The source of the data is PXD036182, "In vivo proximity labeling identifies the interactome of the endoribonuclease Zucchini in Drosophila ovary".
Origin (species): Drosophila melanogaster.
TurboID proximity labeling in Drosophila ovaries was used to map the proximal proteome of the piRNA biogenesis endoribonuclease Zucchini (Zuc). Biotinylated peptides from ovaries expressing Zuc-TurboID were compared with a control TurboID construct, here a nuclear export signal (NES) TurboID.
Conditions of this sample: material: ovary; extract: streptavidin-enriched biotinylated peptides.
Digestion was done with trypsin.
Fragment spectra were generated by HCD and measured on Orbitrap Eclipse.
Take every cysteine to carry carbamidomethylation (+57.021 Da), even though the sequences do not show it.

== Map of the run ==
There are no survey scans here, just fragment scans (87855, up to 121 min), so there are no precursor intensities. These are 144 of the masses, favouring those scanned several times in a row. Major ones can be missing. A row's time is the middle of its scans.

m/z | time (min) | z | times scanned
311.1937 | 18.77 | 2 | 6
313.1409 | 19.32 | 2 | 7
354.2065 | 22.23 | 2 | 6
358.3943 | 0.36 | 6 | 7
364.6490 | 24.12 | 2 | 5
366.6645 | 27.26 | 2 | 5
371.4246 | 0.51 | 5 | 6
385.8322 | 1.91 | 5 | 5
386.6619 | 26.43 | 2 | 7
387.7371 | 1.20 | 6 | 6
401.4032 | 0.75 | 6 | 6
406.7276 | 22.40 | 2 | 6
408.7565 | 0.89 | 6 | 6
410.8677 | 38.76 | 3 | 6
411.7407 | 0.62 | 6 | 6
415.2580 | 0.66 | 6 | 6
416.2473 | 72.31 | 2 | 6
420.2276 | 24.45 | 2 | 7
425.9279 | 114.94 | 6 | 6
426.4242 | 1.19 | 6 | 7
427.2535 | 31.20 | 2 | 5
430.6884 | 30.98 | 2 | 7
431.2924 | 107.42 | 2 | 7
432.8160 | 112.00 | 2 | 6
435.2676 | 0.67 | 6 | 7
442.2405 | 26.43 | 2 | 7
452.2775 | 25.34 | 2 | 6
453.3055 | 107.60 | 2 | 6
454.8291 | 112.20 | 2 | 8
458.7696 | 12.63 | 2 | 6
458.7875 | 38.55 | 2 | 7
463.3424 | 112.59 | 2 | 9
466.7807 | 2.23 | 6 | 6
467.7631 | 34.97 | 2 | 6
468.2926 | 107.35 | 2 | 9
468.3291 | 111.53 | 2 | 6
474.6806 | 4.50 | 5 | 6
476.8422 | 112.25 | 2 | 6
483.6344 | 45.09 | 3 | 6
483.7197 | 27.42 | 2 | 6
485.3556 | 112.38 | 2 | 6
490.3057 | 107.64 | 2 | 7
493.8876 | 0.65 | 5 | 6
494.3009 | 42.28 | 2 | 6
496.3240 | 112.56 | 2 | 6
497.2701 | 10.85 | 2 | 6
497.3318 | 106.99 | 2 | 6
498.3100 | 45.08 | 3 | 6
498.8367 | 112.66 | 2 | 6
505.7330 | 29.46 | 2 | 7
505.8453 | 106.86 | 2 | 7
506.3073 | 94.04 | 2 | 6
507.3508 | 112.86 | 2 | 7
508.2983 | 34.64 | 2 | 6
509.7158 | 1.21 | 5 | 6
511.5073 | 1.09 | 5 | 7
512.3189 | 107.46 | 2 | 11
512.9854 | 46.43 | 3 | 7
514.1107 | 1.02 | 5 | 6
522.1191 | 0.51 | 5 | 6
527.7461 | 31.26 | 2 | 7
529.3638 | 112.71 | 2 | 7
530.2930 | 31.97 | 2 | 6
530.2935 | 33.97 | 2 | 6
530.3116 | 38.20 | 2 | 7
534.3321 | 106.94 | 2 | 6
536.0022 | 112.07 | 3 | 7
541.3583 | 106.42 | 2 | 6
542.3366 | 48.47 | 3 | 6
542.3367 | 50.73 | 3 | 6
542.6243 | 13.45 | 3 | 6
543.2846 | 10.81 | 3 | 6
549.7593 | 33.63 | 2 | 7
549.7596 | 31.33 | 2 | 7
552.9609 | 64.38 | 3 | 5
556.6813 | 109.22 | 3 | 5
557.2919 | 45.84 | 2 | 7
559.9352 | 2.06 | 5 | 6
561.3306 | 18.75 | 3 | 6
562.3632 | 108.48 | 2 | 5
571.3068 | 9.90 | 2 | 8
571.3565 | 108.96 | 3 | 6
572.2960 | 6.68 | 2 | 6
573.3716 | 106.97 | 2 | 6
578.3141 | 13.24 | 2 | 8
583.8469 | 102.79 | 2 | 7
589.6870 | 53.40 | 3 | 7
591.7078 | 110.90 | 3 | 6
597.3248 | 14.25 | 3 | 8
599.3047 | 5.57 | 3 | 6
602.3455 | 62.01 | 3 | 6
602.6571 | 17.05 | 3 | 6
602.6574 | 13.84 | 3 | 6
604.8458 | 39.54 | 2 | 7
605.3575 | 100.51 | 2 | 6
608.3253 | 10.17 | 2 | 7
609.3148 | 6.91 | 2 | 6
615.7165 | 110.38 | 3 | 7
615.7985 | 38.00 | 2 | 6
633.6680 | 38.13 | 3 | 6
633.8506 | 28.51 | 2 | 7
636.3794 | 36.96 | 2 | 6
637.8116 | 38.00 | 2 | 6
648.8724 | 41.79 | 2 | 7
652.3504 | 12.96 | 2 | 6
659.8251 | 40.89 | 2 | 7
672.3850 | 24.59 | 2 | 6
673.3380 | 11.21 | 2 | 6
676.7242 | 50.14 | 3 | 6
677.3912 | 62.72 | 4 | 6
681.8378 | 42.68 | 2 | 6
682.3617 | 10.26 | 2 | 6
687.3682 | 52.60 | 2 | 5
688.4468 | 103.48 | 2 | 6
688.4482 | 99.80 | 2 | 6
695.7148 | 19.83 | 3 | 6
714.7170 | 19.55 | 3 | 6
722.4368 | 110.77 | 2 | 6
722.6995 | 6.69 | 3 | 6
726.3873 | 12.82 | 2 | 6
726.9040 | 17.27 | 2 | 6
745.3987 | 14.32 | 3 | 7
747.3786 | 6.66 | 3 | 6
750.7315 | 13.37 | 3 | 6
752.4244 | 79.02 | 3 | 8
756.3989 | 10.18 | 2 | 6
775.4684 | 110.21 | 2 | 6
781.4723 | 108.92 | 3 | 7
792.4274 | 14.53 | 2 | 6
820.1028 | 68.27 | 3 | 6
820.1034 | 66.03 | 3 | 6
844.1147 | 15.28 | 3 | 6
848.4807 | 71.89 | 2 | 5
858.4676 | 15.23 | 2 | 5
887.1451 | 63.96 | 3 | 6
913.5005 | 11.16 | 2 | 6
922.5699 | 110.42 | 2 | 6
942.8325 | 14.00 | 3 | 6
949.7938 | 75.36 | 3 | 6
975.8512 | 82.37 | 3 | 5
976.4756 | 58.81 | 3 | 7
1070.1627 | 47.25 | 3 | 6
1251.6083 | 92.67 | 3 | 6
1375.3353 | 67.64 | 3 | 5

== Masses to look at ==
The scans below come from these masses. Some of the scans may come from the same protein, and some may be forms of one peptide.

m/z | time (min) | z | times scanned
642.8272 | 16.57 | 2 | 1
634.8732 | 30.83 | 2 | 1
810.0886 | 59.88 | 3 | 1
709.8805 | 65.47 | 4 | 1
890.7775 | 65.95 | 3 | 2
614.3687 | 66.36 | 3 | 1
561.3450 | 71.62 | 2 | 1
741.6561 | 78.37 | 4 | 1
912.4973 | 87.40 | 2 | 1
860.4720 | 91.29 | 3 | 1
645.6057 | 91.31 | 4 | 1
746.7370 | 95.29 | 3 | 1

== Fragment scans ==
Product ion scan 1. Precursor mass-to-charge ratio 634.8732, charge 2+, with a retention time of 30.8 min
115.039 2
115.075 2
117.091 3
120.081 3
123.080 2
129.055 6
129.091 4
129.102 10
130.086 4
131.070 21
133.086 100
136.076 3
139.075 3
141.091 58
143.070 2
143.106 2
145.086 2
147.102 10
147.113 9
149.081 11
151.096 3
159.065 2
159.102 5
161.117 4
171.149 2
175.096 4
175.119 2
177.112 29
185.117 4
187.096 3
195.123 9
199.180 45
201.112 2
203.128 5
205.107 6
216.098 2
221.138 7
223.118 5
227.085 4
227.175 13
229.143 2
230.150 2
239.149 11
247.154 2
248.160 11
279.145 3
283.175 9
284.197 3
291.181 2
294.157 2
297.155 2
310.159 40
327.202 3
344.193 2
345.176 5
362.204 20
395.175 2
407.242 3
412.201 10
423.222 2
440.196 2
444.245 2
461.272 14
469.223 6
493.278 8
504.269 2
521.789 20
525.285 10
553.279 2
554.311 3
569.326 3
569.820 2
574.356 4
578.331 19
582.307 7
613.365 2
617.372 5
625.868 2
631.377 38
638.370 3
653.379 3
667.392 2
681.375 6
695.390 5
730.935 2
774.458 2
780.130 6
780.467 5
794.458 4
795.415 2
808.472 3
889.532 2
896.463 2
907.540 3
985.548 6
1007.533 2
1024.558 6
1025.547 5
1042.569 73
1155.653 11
Peak annotations:
147.11,y1 +K
248.16,y2 +T
362.20,y3 +N
461.27,y4 +V
574.36,y5 +L
631.38,y6 +G
985.55,y7 +K(bio)
493.28,y7++
1042.57,y8 +G
521.79,y8++
1155.65,y9 +L
578.33,y9++
227.18,b2 +IL
284.20,b3 +G
638.37,b4 +K(bio)
695.39,b5 +G
808.47,b6 +L
907.54,b7 +V
129.10,y1-H2O
130.09,y1-NH3
230.15,y2-H2O
344.19,y3-H2O
345.18,y3-NH3
444.25,y4-NH3
613.37,y6-H2O
1024.56,y8-H2O
1025.55,y8-NH3
569.33,y9-H2O++
569.82,y9-NH3++
889.53,b7-H2O
199.18,a2
667.39,a5
625.87,parent-H2O++
216.10,int(NT)
327.20,int(LVN)
412.20,int(GK(bio))
469.22,int(GK(bio)G)
525.29,int(LGK(bio))
582.31,int(LGK(bio)G)
Putative IDs:
* ILGK(bio)GLVNTK, probability 90%
From: DEAD-box helicase Dbp80 (Dbp80, O61305)

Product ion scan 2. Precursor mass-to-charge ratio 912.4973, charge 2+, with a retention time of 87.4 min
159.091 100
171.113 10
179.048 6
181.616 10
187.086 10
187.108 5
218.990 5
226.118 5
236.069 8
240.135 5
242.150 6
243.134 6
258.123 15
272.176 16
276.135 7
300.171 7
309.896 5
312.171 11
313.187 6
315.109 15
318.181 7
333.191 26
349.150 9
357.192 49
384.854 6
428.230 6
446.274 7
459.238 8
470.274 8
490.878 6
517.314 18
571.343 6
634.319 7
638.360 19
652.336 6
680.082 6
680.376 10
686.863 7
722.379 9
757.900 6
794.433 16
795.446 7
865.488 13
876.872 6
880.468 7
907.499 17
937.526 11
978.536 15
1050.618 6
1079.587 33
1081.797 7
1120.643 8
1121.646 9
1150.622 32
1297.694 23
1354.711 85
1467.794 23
Peak annotations:
333.19,y2 +WK
446.27,y3 +I
517.31,y4 +A
680.38,y5 +Y
907.50,y7 +LN
978.54,y8 +A
1079.59,y9 +T
1150.62,y10 +A
1297.69,y11 +F
1354.71,y12 +G
1467.79,y13 +L
171.11,b2 +VA
357.19,b3 +W
470.27,b4 +L
258.12,int(AW)
272.18,int(WL-CO)
276.14,int(GFA)
300.17,int(WL)
318.18,int(LGF)
349.15,int(NYA)
428.23,int(AWLG)
159.09,imm. W
Putative IDs:
* VAWLGFATALNYAIWK, probability 99%
From: GH02075p (Tspo, Q9VPR1)

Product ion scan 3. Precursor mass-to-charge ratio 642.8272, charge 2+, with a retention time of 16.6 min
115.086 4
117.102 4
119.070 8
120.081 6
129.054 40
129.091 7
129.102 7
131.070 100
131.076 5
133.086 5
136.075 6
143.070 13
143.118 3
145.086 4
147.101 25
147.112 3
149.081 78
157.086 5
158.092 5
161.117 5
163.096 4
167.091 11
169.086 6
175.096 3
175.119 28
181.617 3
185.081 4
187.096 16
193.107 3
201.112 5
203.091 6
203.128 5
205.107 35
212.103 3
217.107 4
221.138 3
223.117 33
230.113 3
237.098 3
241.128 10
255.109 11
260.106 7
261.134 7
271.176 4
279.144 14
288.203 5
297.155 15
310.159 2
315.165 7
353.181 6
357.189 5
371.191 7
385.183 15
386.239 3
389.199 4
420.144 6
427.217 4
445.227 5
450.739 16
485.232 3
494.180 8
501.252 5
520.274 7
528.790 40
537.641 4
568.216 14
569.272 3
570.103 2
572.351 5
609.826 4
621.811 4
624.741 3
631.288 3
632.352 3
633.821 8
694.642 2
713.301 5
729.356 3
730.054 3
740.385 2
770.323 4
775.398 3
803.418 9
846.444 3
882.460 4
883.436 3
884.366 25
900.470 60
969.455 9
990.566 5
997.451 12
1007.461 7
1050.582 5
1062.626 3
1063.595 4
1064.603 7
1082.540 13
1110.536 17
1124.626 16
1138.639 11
Peak annotations:
175.12,y1 +R
288.20,y2 +L
572.35,y5 +GNI
803.42,y7 +CA
900.47,y8 +P
450.74,y8++
528.79,y9++ +R
385.18,b3 +(ac)-ADR
713.30,b6 +PCA
770.32,b7 +G
884.37,b8 +N
997.45,b9 +I
1110.54,b10 +L
158.09,y1-NH3
271.18,y2-NH3
883.44,y8-NH3
520.27,y9-NH3++
357.19,a3
969.46,a9
1082.54,a10
633.82,parent-H2O++
485.23,int(RPCA)
Putative IDs:
* (ac)-ADRPCAGNILR, probability 99%
From: GH02075p (Tspo, Q9VPR1)

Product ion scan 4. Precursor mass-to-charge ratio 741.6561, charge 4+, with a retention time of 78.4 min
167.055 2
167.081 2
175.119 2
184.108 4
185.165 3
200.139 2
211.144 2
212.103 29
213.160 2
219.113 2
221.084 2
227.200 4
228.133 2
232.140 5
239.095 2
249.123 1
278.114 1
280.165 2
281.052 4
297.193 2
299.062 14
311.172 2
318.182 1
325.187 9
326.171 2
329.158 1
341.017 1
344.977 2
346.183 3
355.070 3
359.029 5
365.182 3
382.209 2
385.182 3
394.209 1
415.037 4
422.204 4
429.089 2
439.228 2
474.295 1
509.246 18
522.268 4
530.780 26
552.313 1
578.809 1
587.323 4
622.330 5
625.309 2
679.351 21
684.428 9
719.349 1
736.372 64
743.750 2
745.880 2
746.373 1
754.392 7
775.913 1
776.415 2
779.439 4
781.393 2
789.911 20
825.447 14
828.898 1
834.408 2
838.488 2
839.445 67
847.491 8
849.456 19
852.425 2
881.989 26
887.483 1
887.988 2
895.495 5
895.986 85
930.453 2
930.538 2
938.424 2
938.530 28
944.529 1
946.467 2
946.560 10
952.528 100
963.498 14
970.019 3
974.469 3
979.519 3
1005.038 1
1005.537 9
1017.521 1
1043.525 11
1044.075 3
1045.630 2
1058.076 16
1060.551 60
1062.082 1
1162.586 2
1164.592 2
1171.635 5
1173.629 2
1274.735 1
Peak annotations:
175.12,y1 +R
232.14,y2 +G
346.18,y3 +N
509.25,y4 +Y
622.33,y5 +I
679.35,y6 +G
736.37,y7 +G
849.46,y8 +L
963.50,y9 +N
1060.55,y10 +P
530.78,y10++
1173.63,y11 +L
587.32,y11++
385.18,b3 +(ac)-ADR
754.39,b14++
789.91,b15++ +A
839.45,b16++ +V
895.99,b17++ +I
952.53,b18++ +L
1058.08,b20++ +PN
1171.64,b23++ +LGG
329.16,y3-NH3
719.35,y7-NH3
946.47,y9-NH3
1043.53,y10-NH3
522.27,y10-NH3++
578.81,y11-NH3++
625.31,b11-NH3++
745.88,b14-NH3++
781.39,b15-NH3++
184.11,int(PN-CO)
185.17,int(VI-CO)
200.14,int(NI-CO)
211.14,int(LP)
212.10,int(PN)
213.16,int(VI)
228.13,int(NI)
278.11,int(YN)
325.19,int(LPN)
382.21,int(PNLG)
439.23,int(PNLGG)
552.31,int(PNLGGI)
Putative IDs:
* (ac)-ADRPCAGNILRIAGAVILPNLGGIYNGR, probability 99%
From: GH02075p (Tspo, Q9VPR1)

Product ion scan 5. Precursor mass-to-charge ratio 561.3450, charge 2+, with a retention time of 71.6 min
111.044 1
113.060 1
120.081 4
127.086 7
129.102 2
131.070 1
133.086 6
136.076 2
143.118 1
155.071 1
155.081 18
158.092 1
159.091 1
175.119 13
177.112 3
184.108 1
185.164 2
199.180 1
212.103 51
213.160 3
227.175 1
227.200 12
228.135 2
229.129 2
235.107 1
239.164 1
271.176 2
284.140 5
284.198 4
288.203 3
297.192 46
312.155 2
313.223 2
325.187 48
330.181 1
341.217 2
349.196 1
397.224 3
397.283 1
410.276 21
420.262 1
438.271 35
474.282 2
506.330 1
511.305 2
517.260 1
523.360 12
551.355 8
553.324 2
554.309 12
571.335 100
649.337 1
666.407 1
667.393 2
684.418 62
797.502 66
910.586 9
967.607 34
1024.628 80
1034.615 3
Peak annotations:
175.12,y1 +R
288.20,y2 +L
474.28,y3 +W
571.34,y4 +P
684.42,y5 +L
797.50,y6 +L
910.59,y7 +L
967.61,y8 +G
1024.63,y9 +G
155.08,b2 +PG
212.10,b3 +G
325.19,b4 +L
438.27,b5 +L
551.36,b6 +L
158.09,y1-NH3
271.18,y2-NH3
553.32,y4-H2O
554.31,y4-NH3
667.39,y5-NH3
420.26,b5-H2O
127.09,a2
184.11,a3
297.19,a4
410.28,a5
523.36,a6
199.18,int(LL-CO)
227.18,int(LL)
228.14,int(GGL)
284.14,int(PW)
284.20,int(GLL)
341.22,int(GGLL)
397.22,int(LPW)
397.28,int(GLLL)
159.09,imm. W
Putative IDs:
* PGGLLLPWLR, probability 99%
From: AT11423p (Dmel\CG14834, Q9VS52)

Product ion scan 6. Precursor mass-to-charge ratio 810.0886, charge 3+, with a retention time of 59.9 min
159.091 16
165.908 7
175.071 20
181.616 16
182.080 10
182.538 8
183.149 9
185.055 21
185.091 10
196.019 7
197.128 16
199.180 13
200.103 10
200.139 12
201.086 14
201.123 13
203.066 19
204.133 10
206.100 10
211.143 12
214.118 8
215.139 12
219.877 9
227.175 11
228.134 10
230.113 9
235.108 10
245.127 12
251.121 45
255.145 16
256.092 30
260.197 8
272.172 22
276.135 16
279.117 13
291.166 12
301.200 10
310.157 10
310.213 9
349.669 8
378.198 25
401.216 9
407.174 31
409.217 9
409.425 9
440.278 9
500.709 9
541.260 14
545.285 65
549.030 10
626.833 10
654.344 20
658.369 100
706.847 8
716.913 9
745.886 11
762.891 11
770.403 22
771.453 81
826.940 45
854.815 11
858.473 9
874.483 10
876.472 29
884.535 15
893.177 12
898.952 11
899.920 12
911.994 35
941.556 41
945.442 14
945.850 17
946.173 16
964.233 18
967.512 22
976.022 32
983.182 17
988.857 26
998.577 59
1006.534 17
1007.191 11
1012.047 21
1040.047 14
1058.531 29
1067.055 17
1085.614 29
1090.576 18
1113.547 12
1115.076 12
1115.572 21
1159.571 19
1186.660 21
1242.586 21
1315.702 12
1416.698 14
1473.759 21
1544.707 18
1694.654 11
Peak annotations:
272.17,y2 +PR
545.29,y4 +CL
658.37,y5 +I
771.45,y6 +L
884.54,y7 +L
941.56,y8 +G
998.58,y9 +G
1085.61,y10 +S
1186.66,y11 +T
1315.70,y12 +E
1473.76,y14 +SA
279.12,b2 +MF
407.17,b3 +Q
1113.55,b10
1242.59,b11 +E
1544.71,b15
255.15,y2-NH3
1067.06,y20-NH3++
251.12,a2
228.13,int(GGL)
Putative IDs:
* MFQLLQGHSAETSGGLLICLPR, probability 99%
From: Inactive selenide, water dikinase-like protein (Sps1, O18373)

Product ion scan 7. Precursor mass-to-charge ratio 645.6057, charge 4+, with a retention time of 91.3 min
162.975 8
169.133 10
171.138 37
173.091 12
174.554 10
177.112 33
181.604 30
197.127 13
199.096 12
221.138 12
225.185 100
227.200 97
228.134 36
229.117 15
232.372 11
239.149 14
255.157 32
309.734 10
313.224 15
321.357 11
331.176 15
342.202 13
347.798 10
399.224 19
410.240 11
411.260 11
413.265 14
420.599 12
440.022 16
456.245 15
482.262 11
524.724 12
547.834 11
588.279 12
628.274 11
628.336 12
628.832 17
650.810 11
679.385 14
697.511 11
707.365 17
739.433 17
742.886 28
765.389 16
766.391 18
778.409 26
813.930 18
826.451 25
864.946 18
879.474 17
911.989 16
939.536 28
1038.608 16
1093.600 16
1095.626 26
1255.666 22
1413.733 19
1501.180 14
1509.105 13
Peak annotations:
679.39,y5
826.45,y6 +F
939.54,y7 +L
1038.61,y8 +V
1255.67,y10 +CG
628.34,y10++
1413.73,y12 +SA
707.37,y12++
742.89,y13++ +A
778.41,y14++ +A
813.93,y15++ +A
228.13,b3 +GGL
456.25,b5 +ID
739.43,b8 +IVA
1095.63,b12
911.99,y17-H2O++
342.20,int(LID)
399.22,int(GLID)
628.83,y10++ iso1
Putative IDs:
* GGLIDIVALTAAASACGVLFYRVNK, probability 99%
From: GH02075p (Tspo, Q9VPR1)

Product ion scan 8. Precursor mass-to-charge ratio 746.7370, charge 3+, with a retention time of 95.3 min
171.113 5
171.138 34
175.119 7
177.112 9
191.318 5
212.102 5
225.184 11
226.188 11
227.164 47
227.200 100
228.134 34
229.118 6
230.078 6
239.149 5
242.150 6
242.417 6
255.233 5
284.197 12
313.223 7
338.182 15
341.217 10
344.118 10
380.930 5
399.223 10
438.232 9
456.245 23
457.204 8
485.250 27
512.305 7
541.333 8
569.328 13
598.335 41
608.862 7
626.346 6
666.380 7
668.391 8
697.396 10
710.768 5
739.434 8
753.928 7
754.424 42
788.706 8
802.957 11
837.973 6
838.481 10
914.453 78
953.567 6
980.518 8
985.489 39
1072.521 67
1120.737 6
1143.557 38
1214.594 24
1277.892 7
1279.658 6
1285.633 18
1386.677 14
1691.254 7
Relative to scan 7, this peptide measures about 341.20 Da lighter. Shared peaks include that scan's b3, b5 and b8. Shifted by that mass: that scan's y5 to 338.18 (y2 here), y6 to 485.25 (y3 here), y7 to 598.34 (y4 here), y8 to 697.40 (y5 here), y10 to 914.45 (y7 here).
Peak annotations:
175.12,y1 +R
338.18,y2 +Y
485.25,y3 +F
598.34,y4 +L
697.40,y5 +V
754.42,y6 +G
914.45,y7 +C
985.49,y8 +A
1072.52,y9 +S
1143.56,y10 +A
1214.59,y11 +A
1285.63,y12 +A
1386.68,y13 +T
228.13,b3 +GGL
341.22,b4 +I
456.25,b5 +D
569.33,b6 +I
668.39,b7 +V
739.43,b8 +A
953.57,b10 +LT
438.23,b5-H2O
313.22,a4
541.33,a6
171.11,int(GL)
229.12,int(ID)
284.20,int(GLI)
399.22,int(GLID)
Putative IDs:
* GGLIDIVALTAAASACGVLFYR, probability 99%
From: GH02075p (Tspo, Q9VPR1)

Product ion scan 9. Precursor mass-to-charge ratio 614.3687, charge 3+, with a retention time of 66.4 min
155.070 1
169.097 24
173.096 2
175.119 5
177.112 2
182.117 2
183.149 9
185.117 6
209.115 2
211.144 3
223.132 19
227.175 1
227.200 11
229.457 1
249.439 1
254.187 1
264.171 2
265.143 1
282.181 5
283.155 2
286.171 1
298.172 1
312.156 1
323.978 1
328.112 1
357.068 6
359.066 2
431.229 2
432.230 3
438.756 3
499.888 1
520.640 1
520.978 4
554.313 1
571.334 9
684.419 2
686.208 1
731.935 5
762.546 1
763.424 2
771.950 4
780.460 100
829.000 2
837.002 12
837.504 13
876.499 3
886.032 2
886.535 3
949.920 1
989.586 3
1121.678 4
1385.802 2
Relative to scan 5, this peptide measures about 719.41 Da heavier. Shared peaks include scan 5's y1, y4 and y5.
Peak annotations:
175.12,y1 +R
571.33,y4 +PWL
286.17,y4++
684.42,y5 +L
1121.68,y10
731.94,y13++ +GQR
780.46,y14++ +P
520.64,y14+++
837.00,y15++ +L
169.10,b2 +AP
282.18,b3 +L
554.31,y4-NH3
771.95,y14-NH3++
264.17,b3-H2O
254.19,a3
183.15,int(PL-CO)
211.14,int(PL)
227.18,int(LL)
837.50,y15++ iso1
Putative IDs:
* APLPGQRPGGLLLPWLR, probability 90%
From: AT11423p (Dmel\CG14834, Q9VS52)

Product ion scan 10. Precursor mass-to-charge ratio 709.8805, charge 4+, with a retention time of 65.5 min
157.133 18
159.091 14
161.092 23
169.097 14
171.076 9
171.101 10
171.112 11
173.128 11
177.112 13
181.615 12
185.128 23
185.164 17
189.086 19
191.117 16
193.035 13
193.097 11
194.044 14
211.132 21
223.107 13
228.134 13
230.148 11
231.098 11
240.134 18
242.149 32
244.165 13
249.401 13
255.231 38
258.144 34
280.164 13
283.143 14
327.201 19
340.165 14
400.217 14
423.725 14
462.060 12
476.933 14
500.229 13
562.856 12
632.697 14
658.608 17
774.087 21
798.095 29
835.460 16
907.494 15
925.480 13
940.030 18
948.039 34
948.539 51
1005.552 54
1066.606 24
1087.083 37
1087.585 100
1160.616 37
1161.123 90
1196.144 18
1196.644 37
Peak annotations:
244.17,y2 +PK
562.86,y9++
948.04,y15++
1005.55,y16++ +D
1087.08,y17++ +Y
1160.62,y18++ +F
774.09,y18+++
1196.14,y19++ +A
835.46,y20+++ +L
189.09,b2 +TS
171.08,b2-H2O
161.09,a2
240.13,int(SGL-H2O)
242.15,int(GLA)
258.14,int(SGL)
159.09,imm. W
948.54,y15++ iso1
1161.12,y18++ iso1
1196.64,y19++ iso1
Putative IDs:
* TSSGLAFYDWETLQLVRRIEVQPK, probability 90%
From: Coatomer subunit beta' (beta'COP, O62621)

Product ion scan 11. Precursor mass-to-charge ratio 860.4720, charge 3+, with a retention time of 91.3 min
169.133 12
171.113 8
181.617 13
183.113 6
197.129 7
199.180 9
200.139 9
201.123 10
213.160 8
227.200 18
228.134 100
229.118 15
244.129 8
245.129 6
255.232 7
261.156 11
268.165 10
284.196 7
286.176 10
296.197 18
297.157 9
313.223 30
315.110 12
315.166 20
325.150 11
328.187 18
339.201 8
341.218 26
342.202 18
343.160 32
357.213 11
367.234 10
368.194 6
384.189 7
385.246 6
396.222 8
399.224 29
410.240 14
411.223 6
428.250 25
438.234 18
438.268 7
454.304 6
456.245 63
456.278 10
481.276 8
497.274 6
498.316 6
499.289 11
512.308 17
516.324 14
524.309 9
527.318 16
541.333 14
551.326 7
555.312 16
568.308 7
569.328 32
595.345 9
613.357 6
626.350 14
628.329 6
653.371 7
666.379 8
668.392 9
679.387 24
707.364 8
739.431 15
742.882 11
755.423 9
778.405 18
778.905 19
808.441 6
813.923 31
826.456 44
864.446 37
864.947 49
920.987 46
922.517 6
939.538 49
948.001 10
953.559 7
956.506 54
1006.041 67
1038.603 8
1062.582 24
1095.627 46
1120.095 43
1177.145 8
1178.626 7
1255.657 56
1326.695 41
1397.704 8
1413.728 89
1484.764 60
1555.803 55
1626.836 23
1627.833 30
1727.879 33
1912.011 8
The same neutral mass as scan 7, at another charge and at about the same time. The peaks in common include that scan's y8, y10, y10++, y12, y12++, y13++, y14++ and y15++.
Peak annotations:
261.16,y2 +NK
516.32,y4 +RV
679.39,y5 +Y
826.46,y6 +F
939.54,y7 +L
1038.60,y8 +V
1255.66,y10 +CG
628.33,y10++
1326.70,y11 +A
1413.73,y12 +S
707.36,y12++
742.88,y13++ +A
1555.80,y14 +A
778.41,y14++
1626.84,y15 +A
813.92,y15++
1727.88,y16 +T
864.45,y16++
920.99,y17++ +L
1912.01,y18 +A
956.51,y18++
1006.04,y19++ +V
1062.58,y20++ +I
1120.10,y21++ +D
228.13,b3 +GGL
341.22,b4 +I
456.25,b5 +D
569.33,b6 +I
668.39,b7 +V
739.43,b8 +A
953.56,b10 +LT
1095.63,b12 +AA
1484.76,b16
244.13,y2-NH3
498.32,y4-H2O
922.52,y7-NH3
948.00,y18-NH3++
438.23,b5-H2O
200.14,a3
313.22,a4
428.25,a5
541.33,a6
171.11,int(GL)
201.12,int(ID-CO)
213.16,int(IV)
229.12,int(ID)
268.17,int(ALT-H2O)
284.20,int(GLI)
286.18,int(ALT)
315.17,int(TAAA)
328.19,int(DIV)
342.20,int(LID)
357.21,int(ALTA)
385.25,int(VALT)
399.22,int(GLID)
778.91,y14++ iso1
864.95,y16++ iso1
1627.83,y15 iso1
Putative IDs:
* GGLIDIVALTAAASACGVLFYRVNK, probability 99%
From: GH02075p (Tspo, Q9VPR1)

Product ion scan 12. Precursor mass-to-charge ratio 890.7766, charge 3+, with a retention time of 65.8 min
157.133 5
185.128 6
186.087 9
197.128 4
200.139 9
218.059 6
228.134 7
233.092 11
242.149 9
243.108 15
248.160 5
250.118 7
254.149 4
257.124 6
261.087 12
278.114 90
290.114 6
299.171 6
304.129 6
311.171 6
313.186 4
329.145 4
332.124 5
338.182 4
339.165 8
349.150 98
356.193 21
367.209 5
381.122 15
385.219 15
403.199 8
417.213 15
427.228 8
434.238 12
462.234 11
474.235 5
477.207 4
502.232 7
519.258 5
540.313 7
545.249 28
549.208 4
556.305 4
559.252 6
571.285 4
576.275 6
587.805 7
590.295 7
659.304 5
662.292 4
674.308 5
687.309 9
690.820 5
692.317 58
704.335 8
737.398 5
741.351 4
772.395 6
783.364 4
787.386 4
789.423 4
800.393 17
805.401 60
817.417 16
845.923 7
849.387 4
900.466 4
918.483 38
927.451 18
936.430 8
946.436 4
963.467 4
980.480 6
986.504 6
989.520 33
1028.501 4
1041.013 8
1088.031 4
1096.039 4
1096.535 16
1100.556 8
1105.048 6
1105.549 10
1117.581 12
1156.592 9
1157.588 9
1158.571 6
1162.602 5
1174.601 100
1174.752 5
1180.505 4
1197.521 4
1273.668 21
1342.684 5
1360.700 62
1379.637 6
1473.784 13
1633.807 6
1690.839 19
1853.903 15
Peak annotations:
248.16,y2 +TK
385.22,y3 +H
545.25,y4 +C
692.32,y5 +F
805.40,y6 +I
918.48,y7 +I
989.52,y8 +A
1117.58,y9 +Q
1174.60,y10 +G
587.81,y10++
1273.67,y11 +V
1360.70,y12 +S
1473.78,y13 +I
737.40,y13++
1633.81,y14 +C
1690.84,y15 +G
845.92,y15++
1853.90,y16 +Y
927.45,y16++
1041.01,y18++ +NI
1105.05,y19++ +Q
278.11,b2 +YN
349.15,b3 +A
462.23,b4 +I
590.30,b5 +Q
704.34,b6 +N
817.42,b7 +I
980.48,b8 +Y
1197.52,b10 +GC
367.21,y3-H2O
674.31,y5-H2O
787.39,y6-H2O
900.47,y7-H2O
1100.56,y9-NH3
1156.59,y10-H2O
1342.68,y12-H2O
1096.04,y19-H2O++
1096.54,y19-NH3++
261.09,b2-NH3
332.12,b3-NH3
687.31,b6-NH3
800.39,b7-NH3
1180.51,b10-NH3
1379.64,b12-H2O
250.12,a2
434.24,a4
789.42,a7
157.13,int(AI-CO)
185.13,int(AI)
186.09,int(NA)
200.14,int(NI-CO)
218.06,int(GC)
228.13,int(NI)
242.15,int(IQ)
243.11,int(QN)
257.12,int(GQA)
299.17,int(NAI)
313.19,int(AIQ)
356.19,int(IQN)
381.12,int(YGC)
427.23,int(NAIQ)
519.26,int(QNIY)
1105.55,y19++ iso1
1157.59,y10-H2O iso1
Putative IDs:
* YNAIQNIYGCISVGQAIIFCHTK, probability 99%
From: DEAD-box helicase Dbp80 (Dbp80, O61305)

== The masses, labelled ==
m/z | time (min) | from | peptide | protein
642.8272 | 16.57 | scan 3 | (ac)-ADRPCAGNILR | Tspo
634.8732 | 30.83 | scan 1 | ILGK(bio)GLVNTK | Dbp80
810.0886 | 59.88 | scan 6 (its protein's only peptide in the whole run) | MFQLLQGHSAETSGGLLICLPR | Sps1 (rests on one peptide)
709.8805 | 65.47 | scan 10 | TSSGLAFYDWETLQLVRRIEVQPK | beta'COP
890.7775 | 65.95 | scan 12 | YNAIQNIYGCISVGQAIIFCHTK | Dbp80
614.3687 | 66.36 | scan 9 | APLPGQRPGGLLLPWLR | AT11423p (Q9VS52)
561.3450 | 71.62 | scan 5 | PGGLLLPWLR | AT11423p (Q9VS52)
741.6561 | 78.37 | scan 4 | (ac)-ADRPCAGNILRIAGAVILPNLGGIYNGR | Tspo
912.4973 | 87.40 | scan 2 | VAWLGFATALNYAIWK | Tspo
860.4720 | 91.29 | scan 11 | GGLIDIVALTAAASACGVLFYRVNK | Tspo
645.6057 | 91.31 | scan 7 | GGLIDIVALTAAASACGVLFYRVNK | Tspo
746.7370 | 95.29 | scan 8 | GGLIDIVALTAAASACGVLFYR | Tspo

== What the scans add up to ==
- Scans 1 and 12: 2 peptides of DEAD-box helicase Dbp80 (Dbp80, O61305). These scans cover residues 46-55 and 302-324 of its 460 residues.
- Scans 2, 3, 4, 7, 8 and 11: 5 peptides of GH02075p (Tspo, Q9VPR1). These scans cover residues 2-29, 113-137 and 147-162 of its 185 residues.
- Scans 5 and 9: 2 peptides of AT11423p (Dmel\CG14834, Q9VS52). These scans cover residues 377-393 of its 407 residues.